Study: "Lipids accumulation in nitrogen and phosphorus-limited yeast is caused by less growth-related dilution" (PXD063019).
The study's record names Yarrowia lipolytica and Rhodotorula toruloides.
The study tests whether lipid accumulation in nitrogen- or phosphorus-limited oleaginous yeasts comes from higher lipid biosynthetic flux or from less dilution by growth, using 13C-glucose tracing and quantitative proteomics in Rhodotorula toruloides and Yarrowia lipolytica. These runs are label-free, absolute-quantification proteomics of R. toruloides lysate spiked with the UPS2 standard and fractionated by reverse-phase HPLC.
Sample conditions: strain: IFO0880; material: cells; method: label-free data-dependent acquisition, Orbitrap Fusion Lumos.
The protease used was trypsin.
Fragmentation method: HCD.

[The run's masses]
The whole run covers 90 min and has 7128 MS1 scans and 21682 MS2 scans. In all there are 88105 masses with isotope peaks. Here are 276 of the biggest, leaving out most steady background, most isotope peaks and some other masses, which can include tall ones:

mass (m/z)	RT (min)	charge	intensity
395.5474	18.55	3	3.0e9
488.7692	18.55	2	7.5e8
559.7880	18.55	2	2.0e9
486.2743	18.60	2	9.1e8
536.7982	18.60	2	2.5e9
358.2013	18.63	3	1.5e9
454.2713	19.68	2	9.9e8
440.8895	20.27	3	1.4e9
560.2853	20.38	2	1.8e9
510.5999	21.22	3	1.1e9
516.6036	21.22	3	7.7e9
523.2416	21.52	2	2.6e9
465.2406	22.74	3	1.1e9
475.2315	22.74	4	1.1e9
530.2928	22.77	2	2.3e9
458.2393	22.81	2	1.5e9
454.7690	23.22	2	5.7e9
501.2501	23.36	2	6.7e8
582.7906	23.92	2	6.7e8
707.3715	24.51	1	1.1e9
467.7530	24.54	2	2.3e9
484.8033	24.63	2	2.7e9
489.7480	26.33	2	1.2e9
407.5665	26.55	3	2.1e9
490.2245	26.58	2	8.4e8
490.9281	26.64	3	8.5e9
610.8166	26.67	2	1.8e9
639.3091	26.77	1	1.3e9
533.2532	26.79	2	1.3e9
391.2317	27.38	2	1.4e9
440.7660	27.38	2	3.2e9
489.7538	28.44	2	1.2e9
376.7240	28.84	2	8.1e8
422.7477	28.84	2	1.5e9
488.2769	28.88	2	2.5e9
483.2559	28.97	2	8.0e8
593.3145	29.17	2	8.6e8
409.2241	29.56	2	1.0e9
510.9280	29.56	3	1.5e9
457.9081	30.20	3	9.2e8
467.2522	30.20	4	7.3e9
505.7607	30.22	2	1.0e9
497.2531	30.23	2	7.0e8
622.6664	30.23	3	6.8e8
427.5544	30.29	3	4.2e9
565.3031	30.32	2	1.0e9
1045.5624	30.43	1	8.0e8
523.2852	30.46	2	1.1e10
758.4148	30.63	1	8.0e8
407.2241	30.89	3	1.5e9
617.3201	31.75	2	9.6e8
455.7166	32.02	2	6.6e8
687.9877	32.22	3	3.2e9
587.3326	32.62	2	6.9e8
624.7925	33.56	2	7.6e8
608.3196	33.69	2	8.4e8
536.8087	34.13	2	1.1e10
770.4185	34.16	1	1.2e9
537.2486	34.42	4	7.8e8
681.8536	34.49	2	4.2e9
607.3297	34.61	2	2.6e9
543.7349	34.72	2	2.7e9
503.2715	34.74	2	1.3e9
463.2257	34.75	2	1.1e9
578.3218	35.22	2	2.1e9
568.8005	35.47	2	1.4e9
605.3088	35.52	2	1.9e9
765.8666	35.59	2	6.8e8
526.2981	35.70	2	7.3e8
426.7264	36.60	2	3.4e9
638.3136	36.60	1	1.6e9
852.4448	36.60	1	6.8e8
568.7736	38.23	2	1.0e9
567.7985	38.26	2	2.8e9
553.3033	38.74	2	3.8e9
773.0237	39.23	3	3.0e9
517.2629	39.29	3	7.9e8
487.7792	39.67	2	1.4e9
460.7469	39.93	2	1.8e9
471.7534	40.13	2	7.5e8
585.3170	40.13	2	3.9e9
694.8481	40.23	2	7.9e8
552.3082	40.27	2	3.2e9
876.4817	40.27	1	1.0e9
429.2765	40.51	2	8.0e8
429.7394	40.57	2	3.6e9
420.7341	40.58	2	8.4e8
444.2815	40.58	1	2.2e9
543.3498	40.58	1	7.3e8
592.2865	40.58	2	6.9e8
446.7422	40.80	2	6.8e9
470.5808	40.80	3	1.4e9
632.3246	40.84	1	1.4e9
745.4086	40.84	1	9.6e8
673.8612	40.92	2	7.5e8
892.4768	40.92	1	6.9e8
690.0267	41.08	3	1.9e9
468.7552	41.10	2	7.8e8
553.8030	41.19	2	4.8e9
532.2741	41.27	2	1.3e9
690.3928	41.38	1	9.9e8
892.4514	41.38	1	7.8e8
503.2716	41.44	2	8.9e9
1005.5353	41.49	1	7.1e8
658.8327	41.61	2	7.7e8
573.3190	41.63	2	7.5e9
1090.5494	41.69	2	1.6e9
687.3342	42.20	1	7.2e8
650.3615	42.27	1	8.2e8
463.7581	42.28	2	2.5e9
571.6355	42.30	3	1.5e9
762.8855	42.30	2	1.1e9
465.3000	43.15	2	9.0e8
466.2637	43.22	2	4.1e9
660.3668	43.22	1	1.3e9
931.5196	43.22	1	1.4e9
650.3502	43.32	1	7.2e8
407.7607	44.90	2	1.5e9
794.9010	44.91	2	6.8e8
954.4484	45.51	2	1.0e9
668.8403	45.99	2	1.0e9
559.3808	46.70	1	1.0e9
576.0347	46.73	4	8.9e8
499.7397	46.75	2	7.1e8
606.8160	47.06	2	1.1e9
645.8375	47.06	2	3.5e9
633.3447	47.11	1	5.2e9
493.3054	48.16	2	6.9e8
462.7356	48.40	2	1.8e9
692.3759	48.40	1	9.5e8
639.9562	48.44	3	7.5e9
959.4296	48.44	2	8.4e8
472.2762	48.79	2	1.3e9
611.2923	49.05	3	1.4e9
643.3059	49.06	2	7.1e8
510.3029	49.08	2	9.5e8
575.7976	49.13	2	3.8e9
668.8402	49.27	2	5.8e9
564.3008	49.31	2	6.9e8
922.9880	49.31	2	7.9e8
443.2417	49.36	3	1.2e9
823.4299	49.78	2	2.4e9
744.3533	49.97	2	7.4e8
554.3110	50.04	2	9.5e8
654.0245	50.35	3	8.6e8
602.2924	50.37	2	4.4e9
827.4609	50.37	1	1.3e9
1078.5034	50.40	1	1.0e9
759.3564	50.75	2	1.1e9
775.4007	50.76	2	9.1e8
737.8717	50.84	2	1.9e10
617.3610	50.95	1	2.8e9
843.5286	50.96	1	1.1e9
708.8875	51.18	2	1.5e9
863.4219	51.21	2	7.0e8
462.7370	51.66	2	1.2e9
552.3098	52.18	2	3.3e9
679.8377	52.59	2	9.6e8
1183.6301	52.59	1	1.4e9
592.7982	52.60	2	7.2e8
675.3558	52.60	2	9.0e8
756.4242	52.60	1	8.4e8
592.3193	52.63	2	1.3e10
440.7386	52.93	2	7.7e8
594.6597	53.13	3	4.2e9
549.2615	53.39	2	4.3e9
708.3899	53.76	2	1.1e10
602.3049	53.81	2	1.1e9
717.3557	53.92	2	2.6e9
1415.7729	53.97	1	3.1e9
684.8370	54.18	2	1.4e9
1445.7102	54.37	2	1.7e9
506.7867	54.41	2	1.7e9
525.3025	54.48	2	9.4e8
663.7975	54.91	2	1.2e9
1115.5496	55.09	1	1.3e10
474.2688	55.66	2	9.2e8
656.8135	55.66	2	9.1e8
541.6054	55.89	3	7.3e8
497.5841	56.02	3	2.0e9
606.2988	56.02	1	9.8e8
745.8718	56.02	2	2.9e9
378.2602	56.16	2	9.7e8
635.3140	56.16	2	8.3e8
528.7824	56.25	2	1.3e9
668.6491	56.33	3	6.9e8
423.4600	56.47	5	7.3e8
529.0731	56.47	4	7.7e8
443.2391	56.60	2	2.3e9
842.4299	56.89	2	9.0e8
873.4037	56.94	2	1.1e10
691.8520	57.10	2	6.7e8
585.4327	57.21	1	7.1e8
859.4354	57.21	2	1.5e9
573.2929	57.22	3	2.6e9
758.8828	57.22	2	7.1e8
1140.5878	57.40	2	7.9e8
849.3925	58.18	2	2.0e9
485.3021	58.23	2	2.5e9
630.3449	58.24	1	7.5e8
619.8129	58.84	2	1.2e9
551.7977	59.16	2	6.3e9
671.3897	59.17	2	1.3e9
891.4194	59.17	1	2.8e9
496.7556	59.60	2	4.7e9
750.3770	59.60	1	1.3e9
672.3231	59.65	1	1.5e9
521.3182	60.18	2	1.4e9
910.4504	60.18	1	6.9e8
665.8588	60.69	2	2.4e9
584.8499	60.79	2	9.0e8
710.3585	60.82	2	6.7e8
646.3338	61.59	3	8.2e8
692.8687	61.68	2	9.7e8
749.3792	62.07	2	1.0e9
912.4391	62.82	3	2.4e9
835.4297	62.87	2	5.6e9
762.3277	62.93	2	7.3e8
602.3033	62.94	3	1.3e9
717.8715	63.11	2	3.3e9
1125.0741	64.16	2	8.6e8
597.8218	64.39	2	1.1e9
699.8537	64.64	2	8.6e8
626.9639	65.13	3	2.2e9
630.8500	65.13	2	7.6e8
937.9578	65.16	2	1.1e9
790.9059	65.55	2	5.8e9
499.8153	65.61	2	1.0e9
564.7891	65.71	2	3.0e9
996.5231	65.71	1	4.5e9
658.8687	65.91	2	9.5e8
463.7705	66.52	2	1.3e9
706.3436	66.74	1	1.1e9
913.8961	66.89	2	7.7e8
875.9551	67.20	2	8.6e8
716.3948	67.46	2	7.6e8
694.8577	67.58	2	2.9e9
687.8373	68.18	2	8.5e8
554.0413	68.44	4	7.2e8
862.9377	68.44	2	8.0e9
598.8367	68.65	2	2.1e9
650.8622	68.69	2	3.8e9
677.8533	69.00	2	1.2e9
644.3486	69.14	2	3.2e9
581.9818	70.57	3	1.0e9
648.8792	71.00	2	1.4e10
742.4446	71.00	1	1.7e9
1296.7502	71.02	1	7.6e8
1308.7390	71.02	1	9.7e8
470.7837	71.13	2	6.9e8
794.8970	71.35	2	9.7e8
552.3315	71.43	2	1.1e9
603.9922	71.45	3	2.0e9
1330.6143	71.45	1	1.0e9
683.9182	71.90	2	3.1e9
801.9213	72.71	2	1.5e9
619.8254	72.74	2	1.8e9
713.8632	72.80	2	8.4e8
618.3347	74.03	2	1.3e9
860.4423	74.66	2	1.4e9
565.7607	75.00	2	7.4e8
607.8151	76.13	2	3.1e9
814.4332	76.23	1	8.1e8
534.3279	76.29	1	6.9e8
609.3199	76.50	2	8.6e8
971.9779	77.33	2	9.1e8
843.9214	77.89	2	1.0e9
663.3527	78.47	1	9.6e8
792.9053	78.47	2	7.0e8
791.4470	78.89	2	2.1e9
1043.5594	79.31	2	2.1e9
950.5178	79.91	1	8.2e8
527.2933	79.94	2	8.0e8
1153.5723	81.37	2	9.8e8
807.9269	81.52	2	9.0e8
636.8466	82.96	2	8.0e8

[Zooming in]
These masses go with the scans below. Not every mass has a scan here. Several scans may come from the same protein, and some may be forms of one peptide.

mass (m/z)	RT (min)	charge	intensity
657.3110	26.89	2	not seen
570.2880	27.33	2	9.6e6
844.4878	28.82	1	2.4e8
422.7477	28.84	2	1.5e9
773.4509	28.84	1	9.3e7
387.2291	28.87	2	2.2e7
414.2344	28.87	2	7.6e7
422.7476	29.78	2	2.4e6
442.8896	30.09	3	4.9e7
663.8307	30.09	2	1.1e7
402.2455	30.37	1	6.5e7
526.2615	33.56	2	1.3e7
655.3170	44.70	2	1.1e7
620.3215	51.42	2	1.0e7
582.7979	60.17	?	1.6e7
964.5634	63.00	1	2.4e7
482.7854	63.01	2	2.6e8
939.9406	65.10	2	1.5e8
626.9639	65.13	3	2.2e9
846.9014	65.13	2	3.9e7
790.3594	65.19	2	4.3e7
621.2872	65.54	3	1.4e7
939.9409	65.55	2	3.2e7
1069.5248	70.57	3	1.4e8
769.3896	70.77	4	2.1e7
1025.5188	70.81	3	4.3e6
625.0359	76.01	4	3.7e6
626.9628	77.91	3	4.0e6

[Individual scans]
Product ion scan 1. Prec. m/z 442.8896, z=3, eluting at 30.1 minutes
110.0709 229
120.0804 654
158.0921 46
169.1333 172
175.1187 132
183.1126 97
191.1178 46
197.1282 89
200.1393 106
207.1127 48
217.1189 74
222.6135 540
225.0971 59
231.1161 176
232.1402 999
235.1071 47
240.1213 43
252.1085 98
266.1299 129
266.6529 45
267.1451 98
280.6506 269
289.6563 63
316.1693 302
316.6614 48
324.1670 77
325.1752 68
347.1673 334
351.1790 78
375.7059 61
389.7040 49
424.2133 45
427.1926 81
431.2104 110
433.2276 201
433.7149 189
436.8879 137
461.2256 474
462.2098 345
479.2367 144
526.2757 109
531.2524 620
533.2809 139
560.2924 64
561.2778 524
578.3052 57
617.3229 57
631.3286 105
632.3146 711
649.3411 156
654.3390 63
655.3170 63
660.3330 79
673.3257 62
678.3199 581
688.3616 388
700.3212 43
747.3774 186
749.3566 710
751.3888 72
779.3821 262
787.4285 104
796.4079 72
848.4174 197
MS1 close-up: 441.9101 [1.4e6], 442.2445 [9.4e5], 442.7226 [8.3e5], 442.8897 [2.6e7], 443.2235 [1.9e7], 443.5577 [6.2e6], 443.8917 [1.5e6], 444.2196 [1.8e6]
Putative peptide: QVNHVAFSPDGR 99%
Source protein: FGENESH: predicted gene_12.155 protein (FGENESH: predicted gene_12.155, A0A0K3CKD9)
Peak identities: 175.1187 is y1; 232.1402 is y2; 347.1673 is y3; 222.6135 is y4^2; 531.2524 is y5; 266.1299 is y5^2; 678.3199 is y6; 749.3566 is y7; 848.4174 is y8; 479.2367 is b4; 240.1213 is b4^2; 578.3052 is b5; 289.6563 is b5^2; 649.3411 is b6; 325.1752 is b6^2; 796.4079 is b7; 158.0921 is y1-NH3; 427.1926 is y4-NH3; 324.1670 is b3-H2O; 461.2256 is b4-H2O; 462.2098 is b4-NH3; 231.1161 is b4-H2O^2; 560.2924 is b5-H2O; 561.2778 is b5-NH3; 280.6506 is b5-H2O^2; 631.3286 is b6-H2O; 632.3146 is b6-NH3; 316.1693 is b6-H2O^2; 316.6614 is b6-NH3^2; 779.3821 is b7-NH3; 389.7040 is b7-H2O^2; 433.7149 is b8-NH3^2; 200.1393 is a2; 436.8879 is precursor-H2O^3; 207.1127 is internal-FS-CO; 235.1071 is internal-FS; 252.1085 is internal-NH; 351.1790 is internal-VNH; 110.0709 is imm H; 120.0804 is imm F

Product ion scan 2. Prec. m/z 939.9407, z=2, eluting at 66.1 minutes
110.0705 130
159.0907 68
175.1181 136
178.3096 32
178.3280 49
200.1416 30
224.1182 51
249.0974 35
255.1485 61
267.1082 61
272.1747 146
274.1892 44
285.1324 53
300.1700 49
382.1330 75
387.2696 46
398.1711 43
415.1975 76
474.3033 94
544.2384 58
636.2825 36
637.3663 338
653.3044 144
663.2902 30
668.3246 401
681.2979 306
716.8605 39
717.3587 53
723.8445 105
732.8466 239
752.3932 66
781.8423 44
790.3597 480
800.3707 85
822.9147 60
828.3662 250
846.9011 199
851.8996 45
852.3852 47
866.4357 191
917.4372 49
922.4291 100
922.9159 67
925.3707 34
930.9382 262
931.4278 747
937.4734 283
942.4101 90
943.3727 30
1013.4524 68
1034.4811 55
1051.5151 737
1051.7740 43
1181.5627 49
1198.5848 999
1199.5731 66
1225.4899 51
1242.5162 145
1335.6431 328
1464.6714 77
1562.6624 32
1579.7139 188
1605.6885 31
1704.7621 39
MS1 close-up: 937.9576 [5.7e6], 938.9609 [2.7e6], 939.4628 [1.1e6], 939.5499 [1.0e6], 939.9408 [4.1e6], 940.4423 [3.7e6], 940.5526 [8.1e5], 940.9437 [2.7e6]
Putative peptide: WLDEHFNANDYSIVR 99%
Source protein: Elongation factor 1-gamma 1 (FGENESH: predicted gene_11.40, A0A0K3CL51)
Peak identities: 175.1181 is y1; 274.1892 is y2; 387.2696 is y3; 474.3033 is y4; 637.3663 is y5; 752.3932 is y6; 866.4357 is y7; 937.4734 is y8; 1051.5151 is y9; 1198.5848 is y10; 1335.6431 is y11; 668.3246 is y11^2; 732.8466 is y12^2; 1579.7139 is y13; 790.3597 is y13^2; 846.9011 is y14^2; 300.1700 is b2; 415.1975 is b3; 544.2384 is b4; 681.2979 is b5; 828.3662 is b6; 942.4101 is b7; 1013.4524 is b8; 1242.5162 is b10; 1605.6885 is b13; 1704.7621 is b14; 1034.4811 is y9-NH3; 1181.5627 is y10-NH3; 723.8445 is y12-H2O^2; 781.8423 is y13-NH3^2; 663.2902 is b5-H2O; 1225.4899 is b10-NH3; 272.1747 is a2; 653.3044 is a5; 800.3707 is a6; 930.9382 is precursor-H2O^2; 931.4278 is precursor-NH3^2; 249.0974 is internal-EH-H2O; 267.1082 is internal-EH; 285.1324 is internal-HF; 382.1330 is internal-DEH; 110.0705 is imm H; 159.0907 is imm W

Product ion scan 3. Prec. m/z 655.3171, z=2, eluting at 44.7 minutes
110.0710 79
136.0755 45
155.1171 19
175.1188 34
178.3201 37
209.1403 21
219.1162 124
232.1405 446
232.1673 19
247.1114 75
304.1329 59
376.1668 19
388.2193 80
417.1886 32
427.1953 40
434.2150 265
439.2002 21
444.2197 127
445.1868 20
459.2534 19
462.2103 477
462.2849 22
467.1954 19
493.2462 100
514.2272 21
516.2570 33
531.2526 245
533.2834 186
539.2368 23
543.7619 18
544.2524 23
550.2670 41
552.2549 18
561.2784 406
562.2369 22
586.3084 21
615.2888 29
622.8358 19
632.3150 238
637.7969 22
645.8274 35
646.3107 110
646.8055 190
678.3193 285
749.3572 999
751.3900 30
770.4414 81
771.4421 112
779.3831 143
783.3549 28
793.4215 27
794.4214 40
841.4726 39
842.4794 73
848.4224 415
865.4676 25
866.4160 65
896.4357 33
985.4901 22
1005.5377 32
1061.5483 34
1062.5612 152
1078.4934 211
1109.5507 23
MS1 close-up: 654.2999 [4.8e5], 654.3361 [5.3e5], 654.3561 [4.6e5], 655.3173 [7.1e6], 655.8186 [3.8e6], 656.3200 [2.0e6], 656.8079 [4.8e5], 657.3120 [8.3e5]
Relative to scan 1, the neutral mass is about 17.03 Da lighter. Shared peaks include scan 1's y1, y2, y5, y6, y7 and y8. Shifted by that mass: that scan's b4 to 462.2103, b5 to 561.2784, b6 to 632.3150, b7 to 779.3831.
Putative peptide: [Gln->pyro-Glu]-QVNHVAFSPDGR 99%
Source protein: FGENESH: predicted gene_12.155 protein (FGENESH: predicted gene_12.155, A0A0K3CKD9)
Peak identities: 175.1188 is y1; 232.1405 is y2; 444.2197 is y4; 531.2526 is y5; 678.3193 is y6; 749.3572 is y7; 848.4224 is y8; 985.4901 is y9; 493.2462 is y9^2; 550.2670 is y10^2; 462.2103 is b4; 561.2784 is b5; 632.3150 is b6; 779.3831 is b7; 866.4160 is b8; 1078.4934 is b10; 427.1953 is y4-NH3; 514.2272 is y5-NH3; 445.1868 is b4-NH3; 544.2524 is b5-NH3; 615.2888 is b6-NH3; 434.2150 is a4; 533.2834 is a5; 751.3900 is a7; 646.3107 is precursor-H2O^2; 646.8055 is precursor-NH3^2; 110.0710 is imm H

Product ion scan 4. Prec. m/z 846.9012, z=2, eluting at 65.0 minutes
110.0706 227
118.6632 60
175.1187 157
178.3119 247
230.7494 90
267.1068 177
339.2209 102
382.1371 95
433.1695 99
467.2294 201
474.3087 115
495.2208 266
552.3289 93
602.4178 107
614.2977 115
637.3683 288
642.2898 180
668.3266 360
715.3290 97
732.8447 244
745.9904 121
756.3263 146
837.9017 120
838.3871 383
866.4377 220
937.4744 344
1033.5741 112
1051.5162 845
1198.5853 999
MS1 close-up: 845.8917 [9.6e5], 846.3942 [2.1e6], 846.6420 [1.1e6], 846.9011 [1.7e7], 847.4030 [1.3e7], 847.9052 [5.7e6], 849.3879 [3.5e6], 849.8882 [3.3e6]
Relative to scan 2, the neutral mass is about 186.08 Da lighter. Recurring here: that scan's y4, y5, y7, y8, y9, y10, y11^2 and y12^2. Moved by the same mass: scan 2's b5 to 495.2208 (b4 here), b6 to 642.2898 (b5 here), b7 to 756.3263 (b6 here).
Putative peptide: LDEHFNANDYSIVR 99%
Source protein: Elongation factor 1-gamma 1 (FGENESH: predicted gene_11.40, A0A0K3CL51)
Peak identities: 175.1187 is y1; 474.3087 is y4; 637.3683 is y5; 866.4377 is y7; 937.4744 is y8; 1051.5162 is y9; 1198.5853 is y10; 668.3266 is y11^2; 732.8447 is y12^2; 495.2208 is b4; 642.2898 is b5; 756.3263 is b6; 614.2977 is a5; 837.9017 is precursor-H2O^2; 838.3871 is precursor-NH3^2; 267.1068 is internal-EH; 382.1371 is internal-DEH; 110.0706 is imm H

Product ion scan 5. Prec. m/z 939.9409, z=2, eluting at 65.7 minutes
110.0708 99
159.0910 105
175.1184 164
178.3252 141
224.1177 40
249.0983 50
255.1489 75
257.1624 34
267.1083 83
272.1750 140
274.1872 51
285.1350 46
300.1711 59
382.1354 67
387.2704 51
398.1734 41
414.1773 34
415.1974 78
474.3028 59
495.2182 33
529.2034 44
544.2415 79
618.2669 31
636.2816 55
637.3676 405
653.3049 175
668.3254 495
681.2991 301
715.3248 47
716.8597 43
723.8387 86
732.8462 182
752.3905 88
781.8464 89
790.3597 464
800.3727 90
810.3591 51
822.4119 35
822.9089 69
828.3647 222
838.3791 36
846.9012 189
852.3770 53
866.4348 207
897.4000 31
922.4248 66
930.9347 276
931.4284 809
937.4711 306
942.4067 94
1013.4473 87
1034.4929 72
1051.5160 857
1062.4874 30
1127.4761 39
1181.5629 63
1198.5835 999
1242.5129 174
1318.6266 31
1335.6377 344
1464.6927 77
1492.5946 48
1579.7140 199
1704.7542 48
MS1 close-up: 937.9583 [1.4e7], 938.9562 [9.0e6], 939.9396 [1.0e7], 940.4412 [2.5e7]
The same precursor as scan 2 and at about the same time. Recurring here: scan 2's y9, y10, y11, y11^2, y12^2, y13, y13^2 and y14^2.
Putative peptide: WLDEHFNANDYSIVR 99%
Source protein: Elongation factor 1-gamma 1 (FGENESH: predicted gene_11.40, A0A0K3CL51)
Peak identities: 175.1184 is y1; 274.1872 is y2; 387.2704 is y3; 474.3028 is y4; 637.3676 is y5; 752.3905 is y6; 866.4348 is y7; 937.4711 is y8; 1051.5160 is y9; 1198.5835 is y10; 1335.6377 is y11; 668.3254 is y11^2; 1464.6927 is y12; 732.8462 is y12^2; 1579.7140 is y13; 790.3597 is y13^2; 846.9012 is y14^2; 300.1711 is b2; 415.1974 is b3; 544.2415 is b4; 681.2991 is b5; 828.3647 is b6; 942.4067 is b7; 1013.4473 is b8; 1242.5129 is b10; 1704.7542 is b14; 257.1624 is y2-NH3; 1034.4929 is y9-NH3; 1181.5629 is y10-NH3; 1318.6266 is y11-NH3; 723.8387 is y12-H2O^2; 781.8464 is y13-NH3^2; 838.3791 is y14-NH3^2; 810.3591 is b6-H2O; 272.1750 is a2; 653.3049 is a5; 800.3727 is a6; 930.9347 is precursor-H2O^2; 931.4284 is precursor-NH3^2; 249.0983 is internal-EH-H2O; 267.1083 is internal-EH; 285.1350 is internal-HF; 382.1354 is internal-DEH; 414.1773 is internal-EHF; 495.2182 is internal-LDEH; 529.2034 is internal-DEHF; 110.0708 is imm H; 159.0910 is imm W

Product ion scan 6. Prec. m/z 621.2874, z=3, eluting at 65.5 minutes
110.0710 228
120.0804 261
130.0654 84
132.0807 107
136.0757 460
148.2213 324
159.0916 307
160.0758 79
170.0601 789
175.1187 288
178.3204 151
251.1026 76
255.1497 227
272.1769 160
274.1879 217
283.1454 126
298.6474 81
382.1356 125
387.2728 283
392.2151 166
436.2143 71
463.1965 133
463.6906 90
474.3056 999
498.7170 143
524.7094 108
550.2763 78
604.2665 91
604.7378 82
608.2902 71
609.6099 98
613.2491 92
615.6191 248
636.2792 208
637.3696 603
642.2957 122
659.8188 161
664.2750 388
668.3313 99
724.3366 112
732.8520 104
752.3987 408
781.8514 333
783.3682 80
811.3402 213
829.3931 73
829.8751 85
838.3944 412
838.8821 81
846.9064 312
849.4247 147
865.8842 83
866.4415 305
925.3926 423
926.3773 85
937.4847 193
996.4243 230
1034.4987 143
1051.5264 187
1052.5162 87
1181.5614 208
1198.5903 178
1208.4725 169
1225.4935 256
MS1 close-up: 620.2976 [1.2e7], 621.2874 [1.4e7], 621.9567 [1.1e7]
Putative peptide: unknown

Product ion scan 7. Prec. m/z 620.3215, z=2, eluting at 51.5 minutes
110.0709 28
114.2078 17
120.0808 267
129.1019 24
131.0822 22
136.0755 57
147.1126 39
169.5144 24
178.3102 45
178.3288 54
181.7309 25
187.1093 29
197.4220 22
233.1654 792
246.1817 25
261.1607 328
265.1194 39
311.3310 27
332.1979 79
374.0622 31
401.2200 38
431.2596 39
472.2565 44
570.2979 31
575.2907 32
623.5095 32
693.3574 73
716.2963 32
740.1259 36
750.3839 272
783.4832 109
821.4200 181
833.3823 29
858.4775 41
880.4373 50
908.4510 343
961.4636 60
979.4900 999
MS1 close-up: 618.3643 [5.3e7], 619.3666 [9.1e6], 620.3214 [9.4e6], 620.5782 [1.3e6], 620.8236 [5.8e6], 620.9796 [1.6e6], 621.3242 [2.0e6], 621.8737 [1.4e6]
Putative peptide: FIASAGFDNAVK 99%
Source protein: FGENESH: predicted gene_12.155 protein (FGENESH: predicted gene_12.155, A0A0K3CKD9)
Peak identities: 147.1126 is y1; 246.1817 is y2; 431.2596 is y4; 693.3574 is y6; 750.3839 is y7; 821.4200 is y8; 908.4510 is y9; 979.4900 is y10; 261.1607 is b2; 332.1979 is b3; 129.1019 is y1-H2O; 961.4636 is y10-H2O; 401.2200 is b4-H2O; 472.2565 is b5-H2O; 233.1654 is a2; 120.0808 is imm F

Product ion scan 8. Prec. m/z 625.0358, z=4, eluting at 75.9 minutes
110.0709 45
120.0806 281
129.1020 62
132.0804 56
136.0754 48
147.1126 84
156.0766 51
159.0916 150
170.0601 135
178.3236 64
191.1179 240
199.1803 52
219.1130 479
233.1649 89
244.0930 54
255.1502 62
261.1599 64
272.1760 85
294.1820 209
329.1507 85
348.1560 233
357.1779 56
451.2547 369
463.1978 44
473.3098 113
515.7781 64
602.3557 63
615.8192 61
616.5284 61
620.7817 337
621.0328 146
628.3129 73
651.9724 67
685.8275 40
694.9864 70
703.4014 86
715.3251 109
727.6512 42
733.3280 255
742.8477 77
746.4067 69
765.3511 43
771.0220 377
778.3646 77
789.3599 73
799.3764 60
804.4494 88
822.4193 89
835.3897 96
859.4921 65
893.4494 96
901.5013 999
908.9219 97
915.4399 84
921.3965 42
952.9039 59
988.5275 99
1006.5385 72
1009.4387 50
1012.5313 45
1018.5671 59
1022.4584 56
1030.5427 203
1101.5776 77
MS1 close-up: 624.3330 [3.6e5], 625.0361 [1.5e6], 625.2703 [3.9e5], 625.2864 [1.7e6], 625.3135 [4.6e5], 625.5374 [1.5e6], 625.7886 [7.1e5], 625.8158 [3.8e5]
Putative peptide: WLDEHFNANDYSIVRC[Nethylmaleimide]DFK 99%
Source protein: Elongation factor 1-gamma 1 (FGENESH: predicted gene_11.40, A0A0K3CL51)
Peak identities: 147.1126 is y1; 294.1820 is y2; 628.3129 is y9^2; 685.8275 is y10^2; 742.8477 is y11^2; 778.3646 is y12^2; 835.3897 is y13^2; 908.9219 is y14^2; 651.9724 is y15^3; 694.9864 is y16^3; 733.3280 is y17^3; 771.0220 is y18^3; 129.1020 is y1-H2O; 463.1978 is b7-NH3^2; 272.1760 is a2; 620.7817 is precursor-NH3^4; 110.0709 is imm H; 120.0806 is imm F; 136.0754 is imm Y; 159.0916 is imm W; 621.0328 is precursor-NH3^4 M+1

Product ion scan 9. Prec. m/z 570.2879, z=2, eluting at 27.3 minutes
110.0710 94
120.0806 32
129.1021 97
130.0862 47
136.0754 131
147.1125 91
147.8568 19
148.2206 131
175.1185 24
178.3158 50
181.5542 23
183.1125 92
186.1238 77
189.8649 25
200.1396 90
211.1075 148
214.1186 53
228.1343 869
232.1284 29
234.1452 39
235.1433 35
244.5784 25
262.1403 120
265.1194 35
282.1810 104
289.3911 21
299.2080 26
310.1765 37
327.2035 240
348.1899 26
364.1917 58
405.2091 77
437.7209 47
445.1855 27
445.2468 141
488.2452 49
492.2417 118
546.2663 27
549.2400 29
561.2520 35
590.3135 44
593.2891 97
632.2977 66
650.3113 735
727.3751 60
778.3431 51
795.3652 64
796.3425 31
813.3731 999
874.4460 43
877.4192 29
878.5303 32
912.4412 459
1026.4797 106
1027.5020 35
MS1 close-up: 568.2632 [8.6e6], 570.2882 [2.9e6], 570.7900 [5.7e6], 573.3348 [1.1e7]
Putative peptide: LNVYGTSGNSK 99%
Source protein: Elongation factor 1-gamma 1 (FGENESH: predicted gene_11.40, A0A0K3CL51)
Peak identities: 147.1125 is y1; 234.1452 is y2; 348.1899 is y3; 405.2091 is y4; 492.2417 is y5; 593.2891 is y6; 650.3113 is y7; 813.3731 is y8; 912.4412 is y9; 1026.4797 is y10; 228.1343 is b2; 327.2035 is b3; 129.1021 is y1-H2O; 130.0862 is y1-NH3; 632.2977 is y7-H2O; 795.3652 is y8-H2O; 796.3425 is y8-NH3; 211.1075 is b2-NH3; 310.1765 is b3-NH3; 200.1396 is a2; 299.2080 is a3; 186.1238 is internal-NV-CO; 214.1186 is internal-NV; 136.0754 is imm Y

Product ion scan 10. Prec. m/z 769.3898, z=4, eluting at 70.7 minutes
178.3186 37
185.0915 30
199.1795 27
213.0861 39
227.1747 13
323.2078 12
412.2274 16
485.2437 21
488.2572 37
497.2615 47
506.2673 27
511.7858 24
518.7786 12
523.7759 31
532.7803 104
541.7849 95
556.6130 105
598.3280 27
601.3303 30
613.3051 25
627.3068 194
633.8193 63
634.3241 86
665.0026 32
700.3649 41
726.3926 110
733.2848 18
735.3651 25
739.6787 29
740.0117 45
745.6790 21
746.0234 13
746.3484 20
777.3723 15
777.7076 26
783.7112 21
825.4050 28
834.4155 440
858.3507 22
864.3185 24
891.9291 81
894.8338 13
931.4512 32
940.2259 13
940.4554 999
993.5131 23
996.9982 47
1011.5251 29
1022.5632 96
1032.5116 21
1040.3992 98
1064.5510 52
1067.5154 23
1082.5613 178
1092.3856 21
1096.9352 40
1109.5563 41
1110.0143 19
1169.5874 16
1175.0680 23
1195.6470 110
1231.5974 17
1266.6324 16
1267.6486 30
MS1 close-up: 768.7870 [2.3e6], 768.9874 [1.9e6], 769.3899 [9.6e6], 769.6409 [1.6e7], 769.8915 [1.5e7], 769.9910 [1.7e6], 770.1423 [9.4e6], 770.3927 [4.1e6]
Putative peptide: SFHLQLPSTALPDPTSDSASPPKPEEGLR 90%
Source protein: FGENESH: predicted gene_12.155 protein (FGENESH: predicted gene_12.155, A0A0K3CKD9)
Peak identities: 700.3649 is y6; 1022.5632 is y9; 511.7858 is y9^2; 735.3651 is y14^2; 834.4155 is y16^2; 556.6130 is y16^3; 891.9291 is y17^2; 940.4554 is y18^2; 627.3068 is y18^3; 996.9982 is y19^2; 665.0026 is y19^3; 1032.5116 is y20^2; 613.3051 is b5; 726.3926 is b6; 412.2274 is b7^2; 1011.5251 is b9; 506.2673 is b9^2; 1082.5613 is b10; 541.7849 is b10^2; 1195.6470 is b11; 598.3280 is b11^2; 777.3723 is y15-NH3^2; 825.4050 is y16-H2O^2; 931.4512 is y18-H2O^2; 993.5131 is b9-H2O; 497.2615 is b9-H2O^2; 1064.5510 is b10-H2O; 532.7803 is b10-H2O^2; 185.0915 is internal-PS; 213.0861 is internal-PD; 323.2078 is internal-PPK

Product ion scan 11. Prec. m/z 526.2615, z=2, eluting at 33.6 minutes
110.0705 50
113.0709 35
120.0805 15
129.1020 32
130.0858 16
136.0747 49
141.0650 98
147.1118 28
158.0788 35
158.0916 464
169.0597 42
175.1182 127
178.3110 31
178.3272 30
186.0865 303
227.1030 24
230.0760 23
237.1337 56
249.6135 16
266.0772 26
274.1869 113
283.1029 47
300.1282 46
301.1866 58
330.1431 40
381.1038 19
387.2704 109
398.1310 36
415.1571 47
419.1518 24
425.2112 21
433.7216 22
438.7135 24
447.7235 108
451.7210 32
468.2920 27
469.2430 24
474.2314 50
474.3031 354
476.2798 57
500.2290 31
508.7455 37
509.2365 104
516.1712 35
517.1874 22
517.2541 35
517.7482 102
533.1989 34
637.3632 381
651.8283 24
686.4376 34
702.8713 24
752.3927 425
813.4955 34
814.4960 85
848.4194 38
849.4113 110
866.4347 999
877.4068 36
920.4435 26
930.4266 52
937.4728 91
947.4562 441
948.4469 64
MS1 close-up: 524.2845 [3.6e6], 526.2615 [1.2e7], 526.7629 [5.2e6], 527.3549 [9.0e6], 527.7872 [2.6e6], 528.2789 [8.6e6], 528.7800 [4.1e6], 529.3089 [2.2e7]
Compared with scan 4, the neutral mass is about 641.28 Da lighter. The peaks in common include scan 4's y1, y4, y5, y7 and y8.
Putative peptide: NANDYSIVR 99%
Source protein: Elongation factor 1-gamma 1 (FGENESH: predicted gene_11.40, A0A0K3CL51)
Peak identities: 175.1182 is y1; 274.1869 is y2; 387.2704 is y3; 474.3031 is y4; 637.3632 is y5; 752.3927 is y6; 866.4347 is y7; 433.7216 is y7^2; 937.4728 is y8; 469.2430 is y8^2; 186.0865 is b2; 300.1282 is b3; 415.1571 is b4; 877.4068 is b8; 848.4194 is y7-H2O; 849.4113 is y7-NH3; 425.2112 is y7-NH3^2; 920.4435 is y8-NH3; 169.0597 is b2-NH3; 283.1029 is b3-NH3; 398.1310 is b4-NH3; 158.0916 is a2; 517.2541 is precursor-H2O^2; 517.7482 is precursor-NH3^2; 230.0760 is internal-ND; 136.0747 is imm Y

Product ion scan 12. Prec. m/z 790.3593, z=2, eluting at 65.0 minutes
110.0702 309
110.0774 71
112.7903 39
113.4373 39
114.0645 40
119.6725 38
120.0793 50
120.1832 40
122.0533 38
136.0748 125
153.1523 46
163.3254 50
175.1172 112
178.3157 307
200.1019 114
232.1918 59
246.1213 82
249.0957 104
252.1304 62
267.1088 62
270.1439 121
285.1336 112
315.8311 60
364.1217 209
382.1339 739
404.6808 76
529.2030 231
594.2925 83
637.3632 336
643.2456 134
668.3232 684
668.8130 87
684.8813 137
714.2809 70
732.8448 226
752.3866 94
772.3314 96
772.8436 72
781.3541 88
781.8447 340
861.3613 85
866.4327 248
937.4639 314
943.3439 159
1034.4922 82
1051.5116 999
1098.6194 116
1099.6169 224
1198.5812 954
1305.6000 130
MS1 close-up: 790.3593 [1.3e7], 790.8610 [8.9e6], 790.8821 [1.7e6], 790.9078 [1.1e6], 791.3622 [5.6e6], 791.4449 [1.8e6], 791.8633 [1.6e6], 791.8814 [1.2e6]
Against scan 4, this peptide measures about 113.08 Da lighter. Shared peaks include that scan's y1, y5, y7, y8, y9, y10, y11^2 and y12^2. Moved by the same mass: scan 4's b4 to 382.1339 (b3 here), b5 to 529.2030 (b4 here), b6 to 643.2456 (b5 here).
Putative peptide: DEHFNANDYSIVR 99%
Source protein: Elongation factor 1-gamma 1 (FGENESH: predicted gene_11.40, A0A0K3CL51)
Peak identities: 175.1172 is y1; 637.3632 is y5; 752.3866 is y6; 866.4327 is y7; 937.4639 is y8; 1051.5116 is y9; 1198.5812 is y10; 668.3232 is y11^2; 732.8448 is y12^2; 382.1339 is b3; 529.2030 is b4; 643.2456 is b5; 714.2809 is b6; 943.3439 is b8; 1034.4922 is y9-NH3; 364.1217 is b3-H2O; 781.3541 is precursor-H2O^2; 781.8447 is precursor-NH3^2; 249.0957 is internal-EH-H2O; 267.1088 is internal-EH; 285.1336 is internal-HF; 110.0702 is imm H; 120.0793 is imm F; 136.0748 is imm Y

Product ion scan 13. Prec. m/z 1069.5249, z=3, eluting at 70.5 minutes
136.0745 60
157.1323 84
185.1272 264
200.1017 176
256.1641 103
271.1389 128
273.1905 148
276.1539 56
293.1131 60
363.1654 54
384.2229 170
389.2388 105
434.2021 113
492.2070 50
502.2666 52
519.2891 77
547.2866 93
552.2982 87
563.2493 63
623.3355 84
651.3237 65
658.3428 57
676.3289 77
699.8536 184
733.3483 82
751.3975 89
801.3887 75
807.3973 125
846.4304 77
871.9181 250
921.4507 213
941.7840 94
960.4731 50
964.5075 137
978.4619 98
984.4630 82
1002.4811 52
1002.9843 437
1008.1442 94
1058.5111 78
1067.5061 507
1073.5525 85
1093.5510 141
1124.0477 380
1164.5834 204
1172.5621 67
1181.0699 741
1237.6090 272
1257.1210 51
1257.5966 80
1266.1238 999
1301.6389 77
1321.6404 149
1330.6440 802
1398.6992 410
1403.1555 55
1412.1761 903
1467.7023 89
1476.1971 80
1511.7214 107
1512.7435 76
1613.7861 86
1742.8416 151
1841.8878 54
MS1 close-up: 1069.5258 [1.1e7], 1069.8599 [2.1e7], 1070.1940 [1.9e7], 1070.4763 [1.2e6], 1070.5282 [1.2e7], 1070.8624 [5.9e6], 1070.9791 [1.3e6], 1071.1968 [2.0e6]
Putative peptide: IAAQYEGLNLEYVETNPHAEGGVGAAYIEK 50%; else IAAQYEGLNLEYVETNPHAEGGVGAAYLEK 50%
The sequence fits with Ile and with Leu.
Source protein: Elongation factor 1-gamma 1 (FGENESH: predicted gene_11.40, A0A0K3CL51)
Peak identities (best match): 276.1539 is y2; 389.2388 is y3; 552.2982 is y4; 623.3355 is y5; 751.3975 is y7; 964.5075 is y10; 1093.5510 is y11; 1164.5834 is y12; 1301.6389 is y13; 651.3237 is y13^2; 1398.6992 is y14; 699.8536 is y14^2; 1512.7435 is y15; 1613.7861 is y16; 807.3973 is y16^2; 1742.8416 is y17; 871.9181 is y17^2; 1841.8878 is y18; 921.4507 is y18^2; 1002.9843 is y19^2; 1067.5061 is y20^2; 1124.0477 is y21^2; 1181.0699 is y22^2; 1237.6090 is y23^2; 1266.1238 is y24^2; 1330.6440 is y25^2; 1412.1761 is y26^2; 1476.1971 is y27^2; 1511.7214 is y28^2; 1008.1442 is y28^3; 185.1272 is b2; 256.1641 is b3; 384.2229 is b4; 547.2866 is b5; 676.3289 is b6; 733.3483 is b7; 846.4304 is b8; 960.4731 is b9; 1073.5525 is b10; 1058.5111 is y20-H2O^2; 1172.5621 is y22-NH3^2; 1257.5966 is y24-NH3^2; 1321.6404 is y25-H2O^2; 1403.1555 is y26-H2O^2; 1467.7023 is y27-NH3^2; 157.1323 is a2; 519.2891 is a5; 200.1017 is internal-AQ; 271.1389 is internal-AAQ; 293.1131 is internal-YE; 363.1654 is internal-AQY; 434.2021 is internal-AAQY; 492.2070 is internal-AQYE; 136.0745 is imm Y

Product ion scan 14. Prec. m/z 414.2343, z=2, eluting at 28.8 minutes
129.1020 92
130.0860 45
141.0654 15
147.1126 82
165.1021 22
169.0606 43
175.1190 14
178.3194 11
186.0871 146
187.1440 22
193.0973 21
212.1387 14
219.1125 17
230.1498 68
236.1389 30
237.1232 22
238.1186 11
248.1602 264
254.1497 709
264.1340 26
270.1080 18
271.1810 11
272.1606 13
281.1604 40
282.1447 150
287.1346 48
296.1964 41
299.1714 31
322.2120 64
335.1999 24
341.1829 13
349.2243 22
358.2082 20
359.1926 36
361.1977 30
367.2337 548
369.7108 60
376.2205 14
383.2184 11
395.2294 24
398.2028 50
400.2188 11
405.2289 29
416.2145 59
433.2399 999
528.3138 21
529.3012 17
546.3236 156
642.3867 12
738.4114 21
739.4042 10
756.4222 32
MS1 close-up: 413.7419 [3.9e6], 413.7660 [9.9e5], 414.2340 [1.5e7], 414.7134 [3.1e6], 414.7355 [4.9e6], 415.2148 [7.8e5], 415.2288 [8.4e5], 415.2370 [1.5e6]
Putative peptide: none found

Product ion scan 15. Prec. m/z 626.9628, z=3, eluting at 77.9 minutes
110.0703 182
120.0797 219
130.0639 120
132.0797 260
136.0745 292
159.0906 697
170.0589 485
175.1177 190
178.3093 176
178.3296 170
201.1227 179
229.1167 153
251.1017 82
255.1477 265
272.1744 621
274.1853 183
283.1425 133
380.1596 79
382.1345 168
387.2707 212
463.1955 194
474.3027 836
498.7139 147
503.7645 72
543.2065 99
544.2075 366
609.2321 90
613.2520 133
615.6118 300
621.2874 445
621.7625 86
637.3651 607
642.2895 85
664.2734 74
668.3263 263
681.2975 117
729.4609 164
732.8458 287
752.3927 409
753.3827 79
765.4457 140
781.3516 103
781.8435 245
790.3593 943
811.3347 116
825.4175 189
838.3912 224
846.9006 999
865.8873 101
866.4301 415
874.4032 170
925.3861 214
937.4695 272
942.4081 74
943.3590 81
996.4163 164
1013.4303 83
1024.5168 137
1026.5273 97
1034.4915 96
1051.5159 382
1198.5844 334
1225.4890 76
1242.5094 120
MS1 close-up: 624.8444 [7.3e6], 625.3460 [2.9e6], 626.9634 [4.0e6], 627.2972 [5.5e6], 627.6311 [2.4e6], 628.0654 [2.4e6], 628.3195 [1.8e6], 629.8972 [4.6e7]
The same neutral mass as scan 2, at another charge, but 12 min later. Recurring here: scan 2's y7, y8, y9, y10, y11^2, y12^2, y13^2 and y14^2.
Putative peptide: WLDEHFNANDYSIVR 99%
Source protein: Elongation factor 1-gamma 1 (FGENESH: predicted gene_11.40, A0A0K3CL51)
Peak identities: 175.1177 is y1; 274.1853 is y2; 387.2707 is y3; 474.3027 is y4; 637.3651 is y5; 752.3927 is y6; 866.4301 is y7; 937.4695 is y8; 1051.5159 is y9; 1198.5844 is y10; 668.3263 is y11^2; 732.8458 is y12^2; 790.3593 is y13^2; 846.9006 is y14^2; 681.2975 is b5; 942.4081 is b7; 1242.5094 is b10; 621.7625 is b10^2; 1034.4915 is y9-NH3; 781.3516 is y13-H2O^2; 781.8435 is y13-NH3^2; 838.3912 is y14-NH3^2; 925.3861 is b7-NH3; 463.1955 is b7-NH3^2; 996.4163 is b8-NH3; 498.7139 is b8-NH3^2; 1225.4890 is b10-NH3; 613.2520 is b10-NH3^2; 272.1744 is a2; 621.2874 is precursor-NH3^3; 201.1227 is internal-SI; 229.1167 is internal-LD; 251.1017 is internal-YS; 382.1345 is internal-DEH; 110.0703 is imm H; 120.0797 is imm F; 136.0745 is imm Y; 159.0906 is imm W

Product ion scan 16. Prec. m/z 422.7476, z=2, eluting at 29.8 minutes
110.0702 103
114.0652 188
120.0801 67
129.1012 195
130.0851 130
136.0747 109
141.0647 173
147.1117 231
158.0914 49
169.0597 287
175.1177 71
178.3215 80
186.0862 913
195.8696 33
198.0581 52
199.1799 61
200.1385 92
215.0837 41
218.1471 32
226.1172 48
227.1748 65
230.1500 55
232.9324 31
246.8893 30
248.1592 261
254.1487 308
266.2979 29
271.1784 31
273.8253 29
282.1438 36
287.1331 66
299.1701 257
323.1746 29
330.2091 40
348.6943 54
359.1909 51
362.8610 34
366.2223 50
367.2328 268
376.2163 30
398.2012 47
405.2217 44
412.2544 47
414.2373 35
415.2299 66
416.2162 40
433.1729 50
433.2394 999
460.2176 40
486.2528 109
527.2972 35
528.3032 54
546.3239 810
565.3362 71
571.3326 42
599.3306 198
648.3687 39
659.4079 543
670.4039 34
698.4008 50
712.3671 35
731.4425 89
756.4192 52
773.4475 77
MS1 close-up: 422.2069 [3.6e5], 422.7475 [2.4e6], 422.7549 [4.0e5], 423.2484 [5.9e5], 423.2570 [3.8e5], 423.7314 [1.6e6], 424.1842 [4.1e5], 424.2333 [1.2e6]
Putative peptide: ANLLGQTK 99%
Source protein: Elongation factor 1-gamma 1 (FGENESH: predicted gene_11.40, A0A0K3CL51)
Peak identities: 147.1117 is y1; 248.1592 is y2; 376.2163 is y3; 433.2394 is y4; 546.3239 is y5; 659.4079 is y6; 330.2091 is y6^2; 773.4475 is y7; 186.0862 is b2; 299.1701 is b3; 412.2544 is b4; 129.1012 is y1-H2O; 130.0851 is y1-NH3; 230.1500 is y2-H2O; 359.1909 is y3-NH3; 415.2299 is y4-H2O; 416.2162 is y4-NH3; 756.4192 is y7-NH3; 169.0597 is b2-NH3; 282.1438 is b3-NH3; 158.0914 is a2; 271.1784 is a3; 414.2373 is precursor-NH3^2; 199.1799 is internal-LL-CO; 227.1748 is internal-LL; 287.1331 is internal-GQT

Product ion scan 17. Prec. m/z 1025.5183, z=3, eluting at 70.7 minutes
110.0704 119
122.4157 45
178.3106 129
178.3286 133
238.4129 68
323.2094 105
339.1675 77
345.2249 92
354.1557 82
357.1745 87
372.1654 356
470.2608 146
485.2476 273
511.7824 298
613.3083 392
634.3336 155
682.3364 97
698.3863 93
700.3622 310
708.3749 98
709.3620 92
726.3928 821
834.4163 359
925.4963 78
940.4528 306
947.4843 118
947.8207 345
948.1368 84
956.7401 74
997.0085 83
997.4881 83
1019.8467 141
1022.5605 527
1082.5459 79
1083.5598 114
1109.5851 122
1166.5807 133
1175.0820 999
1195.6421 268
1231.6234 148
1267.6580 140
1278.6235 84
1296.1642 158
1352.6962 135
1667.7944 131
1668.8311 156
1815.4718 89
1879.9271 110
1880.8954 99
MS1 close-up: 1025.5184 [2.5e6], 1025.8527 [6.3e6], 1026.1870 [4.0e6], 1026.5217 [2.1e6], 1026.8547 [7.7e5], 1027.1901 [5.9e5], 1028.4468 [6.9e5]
Same neutral mass as scan 10, at another charge and at about the same time. The peaks in common include that scan's b10, b11, y6, y9, y9^2, y16^2, y18^2 and y19^2.
Putative peptide: SFHLQLPSTALPDPTSDSASPPKPEEGLR 90%
Source protein: FGENESH: predicted gene_12.155 protein (FGENESH: predicted gene_12.155, A0A0K3CKD9)
Peak identities: 345.2249 is y3; 700.3622 is y6; 925.4963 is y8; 1022.5605 is y9; 511.7824 is y9^2; 1109.5851 is y10; 1267.6580 is y12; 634.3336 is y12^2; 1667.7944 is y16; 834.4163 is y16^2; 1879.9271 is y18; 940.4528 is y18^2; 997.0085 is y19^2; 1175.0820 is y23^2; 1231.6234 is y24^2; 947.4843 is y27^3; 372.1654 is b3; 485.2476 is b4; 613.3083 is b5; 726.3928 is b6; 1082.5459 is b10; 1195.6421 is b11; 1166.5807 is y23-NH3^2; 354.1557 is b3-H2O; 708.3749 is b6-H2O; 709.3620 is b6-NH3; 1019.8467 is precursor-NH3^3; 323.2094 is internal-PPK; 357.1745 is internal-PSTA; 470.2608 is internal-PSTAL; 110.0704 is imm H; 947.8207 is y27^3 M+1

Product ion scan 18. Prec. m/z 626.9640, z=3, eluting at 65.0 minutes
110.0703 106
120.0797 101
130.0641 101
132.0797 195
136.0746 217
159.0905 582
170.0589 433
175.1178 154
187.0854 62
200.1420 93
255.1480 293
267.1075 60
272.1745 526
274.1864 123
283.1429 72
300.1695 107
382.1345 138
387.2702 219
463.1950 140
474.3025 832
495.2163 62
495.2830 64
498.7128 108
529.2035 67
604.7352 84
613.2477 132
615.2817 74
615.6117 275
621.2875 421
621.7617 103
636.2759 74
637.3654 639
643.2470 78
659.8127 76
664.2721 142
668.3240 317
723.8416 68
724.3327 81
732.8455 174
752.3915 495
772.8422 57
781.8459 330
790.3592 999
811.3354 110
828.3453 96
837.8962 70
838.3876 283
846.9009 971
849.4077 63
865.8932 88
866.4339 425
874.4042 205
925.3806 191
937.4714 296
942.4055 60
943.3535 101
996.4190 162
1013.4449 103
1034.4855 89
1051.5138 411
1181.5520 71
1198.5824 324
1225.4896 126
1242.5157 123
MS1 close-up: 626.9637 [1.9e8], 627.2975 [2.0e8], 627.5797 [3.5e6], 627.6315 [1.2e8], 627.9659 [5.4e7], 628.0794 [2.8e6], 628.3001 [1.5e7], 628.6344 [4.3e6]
The same neutral mass as scan 5, in a different charge state. Shared peaks include scan 5's y7, y8, y9, y10, y11^2, y12^2, y13^2 and y14^2.
Putative peptide: WLDEHFNANDYSIVR 99%
Source protein: Elongation factor 1-gamma 1 (FGENESH: predicted gene_11.40, A0A0K3CL51)
Peak identities: 175.1178 is y1; 274.1864 is y2; 387.2702 is y3; 474.3025 is y4; 637.3654 is y5; 752.3915 is y6; 866.4339 is y7; 937.4714 is y8; 1051.5138 is y9; 1198.5824 is y10; 668.3240 is y11^2; 732.8455 is y12^2; 790.3592 is y13^2; 846.9009 is y14^2; 300.1695 is b2; 942.4055 is b7; 1013.4449 is b8; 1242.5157 is b10; 621.7617 is b10^2; 849.4077 is y7-NH3; 1034.4855 is y9-NH3; 1181.5520 is y10-NH3; 659.8127 is y11-NH3^2; 723.8416 is y12-H2O^2; 724.3327 is y12-NH3^2; 781.8459 is y13-NH3^2; 837.8962 is y14-H2O^2; 838.3876 is y14-NH3^2; 925.3806 is b7-NH3; 463.1950 is b7-NH3^2; 996.4190 is b8-NH3; 498.7128 is b8-NH3^2; 1225.4896 is b10-NH3; 613.2477 is b10-NH3^2; 272.1745 is a2; 621.2875 is precursor-NH3^3; 267.1075 is internal-EH; 382.1345 is internal-DEH; 495.2163 is internal-LDEH; 529.2035 is internal-DEHF; 110.0703 is imm H; 120.0797 is imm F; 136.0746 is imm Y; 159.0905 is imm W

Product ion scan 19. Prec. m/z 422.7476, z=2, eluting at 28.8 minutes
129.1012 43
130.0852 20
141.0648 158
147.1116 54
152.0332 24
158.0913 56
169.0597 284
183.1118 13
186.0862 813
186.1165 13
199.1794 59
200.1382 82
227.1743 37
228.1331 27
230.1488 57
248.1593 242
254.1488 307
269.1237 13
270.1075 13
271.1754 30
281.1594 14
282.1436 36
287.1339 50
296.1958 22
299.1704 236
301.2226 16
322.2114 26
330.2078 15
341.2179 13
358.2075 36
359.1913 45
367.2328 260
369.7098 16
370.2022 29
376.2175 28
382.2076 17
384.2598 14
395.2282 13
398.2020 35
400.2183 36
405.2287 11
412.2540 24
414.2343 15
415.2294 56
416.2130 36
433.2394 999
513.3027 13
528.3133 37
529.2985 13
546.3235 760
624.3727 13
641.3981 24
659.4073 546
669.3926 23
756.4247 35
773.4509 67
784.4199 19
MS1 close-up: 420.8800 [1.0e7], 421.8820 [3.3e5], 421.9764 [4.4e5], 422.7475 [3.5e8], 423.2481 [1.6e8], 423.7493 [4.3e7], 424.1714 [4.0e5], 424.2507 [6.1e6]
The same precursor as scan 16. The peaks in common include that scan's y1, y2, y3, y4, y5, y6, y6^2 and y7.
Putative peptide: ANLLGQTK 99%
Source protein: Elongation factor 1-gamma 1 (FGENESH: predicted gene_11.40, A0A0K3CL51)
Peak identities: 147.1116 is y1; 248.1593 is y2; 376.2175 is y3; 433.2394 is y4; 546.3235 is y5; 659.4073 is y6; 330.2078 is y6^2; 773.4509 is y7; 186.0862 is b2; 299.1704 is b3; 412.2540 is b4; 129.1012 is y1-H2O; 130.0852 is y1-NH3; 230.1488 is y2-H2O; 358.2075 is y3-H2O; 359.1913 is y3-NH3; 415.2294 is y4-H2O; 416.2130 is y4-NH3; 528.3133 is y5-H2O; 529.2985 is y5-NH3; 641.3981 is y6-H2O; 756.4247 is y7-NH3; 169.0597 is b2-NH3; 281.1594 is b3-H2O; 282.1436 is b3-NH3; 395.2282 is b4-NH3; 158.0913 is a2; 271.1754 is a3; 384.2598 is a4; 414.2343 is precursor-NH3^2; 199.1794 is internal-LL-CO; 200.1382 is internal-NL-CO; 227.1743 is internal-LL; 228.1331 is internal-NL; 269.1237 is internal-GQT-H2O; 287.1339 is internal-GQT; 341.2179 is internal-NLL; 400.2183 is internal-LGQT

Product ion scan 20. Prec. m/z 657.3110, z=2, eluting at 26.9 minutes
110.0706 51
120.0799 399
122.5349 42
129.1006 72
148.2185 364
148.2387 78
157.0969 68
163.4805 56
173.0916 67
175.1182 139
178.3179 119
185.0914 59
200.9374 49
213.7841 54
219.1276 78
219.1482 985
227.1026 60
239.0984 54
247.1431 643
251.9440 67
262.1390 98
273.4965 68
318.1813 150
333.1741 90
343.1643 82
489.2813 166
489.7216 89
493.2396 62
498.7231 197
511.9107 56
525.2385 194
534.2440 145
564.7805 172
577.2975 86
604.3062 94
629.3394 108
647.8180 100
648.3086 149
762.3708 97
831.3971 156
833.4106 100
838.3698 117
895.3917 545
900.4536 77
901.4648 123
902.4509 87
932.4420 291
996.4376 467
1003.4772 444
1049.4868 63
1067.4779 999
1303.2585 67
Putative peptide: FVATGSM[Oxidation]DNTVR 99%
Source protein: FGENESH: predicted gene_12.155 protein (FGENESH: predicted gene_12.155, A0A0K3CKD9)
Peak identities: 175.1182 is y1; 489.2813 is y4; 604.3062 is y5; 838.3698 is y7; 895.3917 is y8; 996.4376 is y9; 498.7231 is y9^2; 1067.4779 is y10; 534.2440 is y10^2; 247.1431 is b2; 318.1813 is b3; 831.3971 is y8-CH4SO; 932.4420 is y9-CH4SO; 489.7216 is y9-H2O^2; 1003.4772 is y10-CH4SO; 525.2385 is y10-H2O^2; 219.1482 is a2; 648.3086 is precursor-H2O^2; 173.0916 is internal-AT; 120.0799 is imm F

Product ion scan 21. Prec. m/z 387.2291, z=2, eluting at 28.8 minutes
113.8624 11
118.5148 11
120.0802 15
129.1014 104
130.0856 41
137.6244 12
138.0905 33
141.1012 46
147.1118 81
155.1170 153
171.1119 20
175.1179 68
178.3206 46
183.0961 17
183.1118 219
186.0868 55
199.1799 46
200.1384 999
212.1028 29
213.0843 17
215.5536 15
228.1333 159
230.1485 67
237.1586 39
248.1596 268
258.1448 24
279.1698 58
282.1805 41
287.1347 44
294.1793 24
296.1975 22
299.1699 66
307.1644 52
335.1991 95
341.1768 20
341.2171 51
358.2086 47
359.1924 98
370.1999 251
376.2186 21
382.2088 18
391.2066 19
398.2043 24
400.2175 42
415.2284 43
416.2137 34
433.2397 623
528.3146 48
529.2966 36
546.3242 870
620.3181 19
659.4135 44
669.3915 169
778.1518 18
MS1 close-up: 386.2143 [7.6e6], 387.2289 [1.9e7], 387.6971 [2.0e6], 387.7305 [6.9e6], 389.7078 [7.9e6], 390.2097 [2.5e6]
Against scan 16, the neutral mass is about 71.04 Da lighter. Recurring here: that scan's y1, y2, y3, y4, y5 and y6. Moved by the same mass: scan 16's b3 to 228.1333 (b2 here), b4 to 341.2171 (b3 here).
Putative peptide: NLLGQTK 99%
Source protein: Elongation factor 1-gamma 1 (FGENESH: predicted gene_11.40, A0A0K3CL51)
Peak identities: 147.1118 is y1; 248.1596 is y2; 376.2186 is y3; 433.2397 is y4; 546.3242 is y5; 659.4135 is y6; 228.1333 is b2; 341.2171 is b3; 129.1014 is y1-H2O; 130.0856 is y1-NH3; 230.1485 is y2-H2O; 358.2086 is y3-H2O; 359.1924 is y3-NH3; 415.2284 is y4-H2O; 416.2137 is y4-NH3; 528.3146 is y5-H2O; 529.2966 is y5-NH3; 200.1384 is a2; 171.1119 is internal-LG; 186.0868 is internal-GQ; 287.1347 is internal-GQT; 299.1699 is internal-LGQ; 400.2175 is internal-LGQT

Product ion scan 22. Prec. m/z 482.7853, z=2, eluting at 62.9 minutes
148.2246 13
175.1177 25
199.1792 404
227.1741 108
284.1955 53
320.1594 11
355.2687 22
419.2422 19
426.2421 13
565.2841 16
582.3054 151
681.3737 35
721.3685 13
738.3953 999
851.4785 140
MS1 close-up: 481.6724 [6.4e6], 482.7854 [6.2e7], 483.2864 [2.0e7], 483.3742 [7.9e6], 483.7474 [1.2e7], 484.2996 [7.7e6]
Putative peptide: IIGVYMIR 99%
Source protein: Elongation factor 1-gamma 1 (FGENESH: predicted gene_11.40, A0A0K3CL51)
Peak identities: 175.1177 is y1; 419.2422 is y3; 582.3054 is y4; 681.3737 is y5; 738.3953 is y6; 851.4785 is y7; 426.2421 is y7^2; 227.1741 is b2; 284.1955 is b3; 565.2841 is y4-NH3; 721.3685 is y6-NH3; 199.1792 is a2; 320.1594 is internal-GVY

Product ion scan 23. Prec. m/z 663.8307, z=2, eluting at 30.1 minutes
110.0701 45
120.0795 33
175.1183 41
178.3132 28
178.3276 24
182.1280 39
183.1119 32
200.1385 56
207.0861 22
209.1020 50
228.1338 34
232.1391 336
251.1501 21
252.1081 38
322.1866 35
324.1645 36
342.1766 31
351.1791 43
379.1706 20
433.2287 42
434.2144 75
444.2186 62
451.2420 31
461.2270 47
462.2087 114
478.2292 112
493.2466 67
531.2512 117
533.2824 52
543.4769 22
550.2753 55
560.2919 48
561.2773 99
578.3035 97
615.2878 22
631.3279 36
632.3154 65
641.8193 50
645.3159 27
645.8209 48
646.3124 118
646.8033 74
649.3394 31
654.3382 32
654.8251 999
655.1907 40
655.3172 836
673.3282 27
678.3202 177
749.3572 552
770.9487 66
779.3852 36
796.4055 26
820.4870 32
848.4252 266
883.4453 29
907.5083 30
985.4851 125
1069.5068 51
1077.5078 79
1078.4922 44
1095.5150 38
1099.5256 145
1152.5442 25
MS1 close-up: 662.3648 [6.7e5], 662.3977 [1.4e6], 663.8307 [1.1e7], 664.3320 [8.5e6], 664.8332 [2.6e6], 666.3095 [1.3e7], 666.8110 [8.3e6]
Same neutral mass as scan 1, in a different charge state and at about the same time. Recurring here: that scan's b6, b7, y1, y2, y5, y6, y7 and y8.
Putative peptide: QVNHVAFSPDGR 99%
Source protein: FGENESH: predicted gene_12.155 protein (FGENESH: predicted gene_12.155, A0A0K3CKD9)
Peak identities: 175.1183 is y1; 232.1391 is y2; 444.2186 is y4; 531.2512 is y5; 678.3202 is y6; 749.3572 is y7; 848.4252 is y8; 985.4851 is y9; 493.2466 is y9^2; 1099.5256 is y10; 228.1338 is b2; 342.1766 is b3; 578.3035 is b5; 649.3394 is b6; 796.4055 is b7; 883.4453 is b8; 1095.5150 is b10; 1152.5442 is b11; 324.1645 is b3-H2O; 461.2270 is b4-H2O; 462.2087 is b4-NH3; 560.2919 is b5-H2O; 561.2773 is b5-NH3; 631.3279 is b6-H2O; 632.3154 is b6-NH3; 779.3852 is b7-NH3; 1077.5078 is b10-H2O; 1078.4922 is b10-NH3; 200.1385 is a2; 654.8251 is precursor-H2O^2; 655.3172 is precursor-NH3^2; 252.1081 is internal-NH; 351.1791 is internal-VNH; 110.0701 is imm H; 120.0795 is imm F

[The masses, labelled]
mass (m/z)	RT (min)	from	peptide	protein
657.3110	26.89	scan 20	FVATGSM[Oxidation]DNTVR	FGENESH: predicted gene_12.155 protein (A0A0K3CKD9)
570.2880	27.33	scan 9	LNVYGTSGNSK	Elongation factor 1-gamma 1 (A0A0K3CL51)
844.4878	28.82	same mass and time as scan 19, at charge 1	ANLLGQTK	Elongation factor 1-gamma 1 (A0A0K3CL51)
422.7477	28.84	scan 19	ANLLGQTK	Elongation factor 1-gamma 1 (A0A0K3CL51)
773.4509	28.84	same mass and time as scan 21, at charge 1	NLLGQTK	Elongation factor 1-gamma 1 (A0A0K3CL51)
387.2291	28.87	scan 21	NLLGQTK	Elongation factor 1-gamma 1 (A0A0K3CL51)
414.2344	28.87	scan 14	unassigned	-
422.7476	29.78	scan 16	ANLLGQTK	Elongation factor 1-gamma 1 (A0A0K3CL51)
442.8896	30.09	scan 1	QVNHVAFSPDGR	FGENESH: predicted gene_12.155 protein (A0A0K3CKD9)
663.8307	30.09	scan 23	QVNHVAFSPDGR	FGENESH: predicted gene_12.155 protein (A0A0K3CKD9)
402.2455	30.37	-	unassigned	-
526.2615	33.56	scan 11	NANDYSIVR	Elongation factor 1-gamma 1 (A0A0K3CL51)
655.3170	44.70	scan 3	[Gln->pyro-Glu]-QVNHVAFSPDGR	FGENESH: predicted gene_12.155 protein (A0A0K3CKD9)
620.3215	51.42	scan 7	FIASAGFDNAVK	FGENESH: predicted gene_12.155 protein (A0A0K3CKD9)
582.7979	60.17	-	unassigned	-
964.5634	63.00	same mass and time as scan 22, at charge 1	IIGVYMIR	Elongation factor 1-gamma 1 (A0A0K3CL51)
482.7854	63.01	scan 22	IIGVYMIR	Elongation factor 1-gamma 1 (A0A0K3CL51)
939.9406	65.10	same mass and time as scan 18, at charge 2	WLDEHFNANDYSIVR	Elongation factor 1-gamma 1 (A0A0K3CL51)
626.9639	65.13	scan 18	WLDEHFNANDYSIVR	Elongation factor 1-gamma 1 (A0A0K3CL51)
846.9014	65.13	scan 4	LDEHFNANDYSIVR	Elongation factor 1-gamma 1 (A0A0K3CL51)
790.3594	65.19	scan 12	DEHFNANDYSIVR	Elongation factor 1-gamma 1 (A0A0K3CL51)
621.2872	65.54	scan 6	unassigned	-
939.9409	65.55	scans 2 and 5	WLDEHFNANDYSIVR	Elongation factor 1-gamma 1 (A0A0K3CL51)
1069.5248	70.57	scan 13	IAAQYEGLNLEYVETNPHAEGGVGAAYIEK (I or L uncertain)	Elongation factor 1-gamma 1 (A0A0K3CL51)
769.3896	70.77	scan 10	SFHLQLPSTALPDPTSDSASPPKPEEGLR	FGENESH: predicted gene_12.155 protein (A0A0K3CKD9)
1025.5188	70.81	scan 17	SFHLQLPSTALPDPTSDSASPPKPEEGLR	FGENESH: predicted gene_12.155 protein (A0A0K3CKD9)
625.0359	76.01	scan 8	WLDEHFNANDYSIVRC[Nethylmaleimide]DFK	Elongation factor 1-gamma 1 (A0A0K3CL51)
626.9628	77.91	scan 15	WLDEHFNANDYSIVR	Elongation factor 1-gamma 1 (A0A0K3CL51)

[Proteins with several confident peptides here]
- Scans 1, 3, 7, 10, 17, 20 and 23: 4 peptides of FGENESH: predicted gene_12.155 protein (FGENESH: predicted gene_12.155, A0A0K3CKD9). These scans cover residues 57-85, 180-191 and 385-408 of its 494 residues.
- Scans 2, 4, 5, 8, 9, 11, 12, 13, 15, 16, 18, 19, 21 and 22: 10 peptides of Elongation factor 1-gamma 1 (FGENESH: predicted gene_11.40, A0A0K3CL51). These scans cover residues 18-47, 80-87, 286-304 and 337-355 of its 408 residues.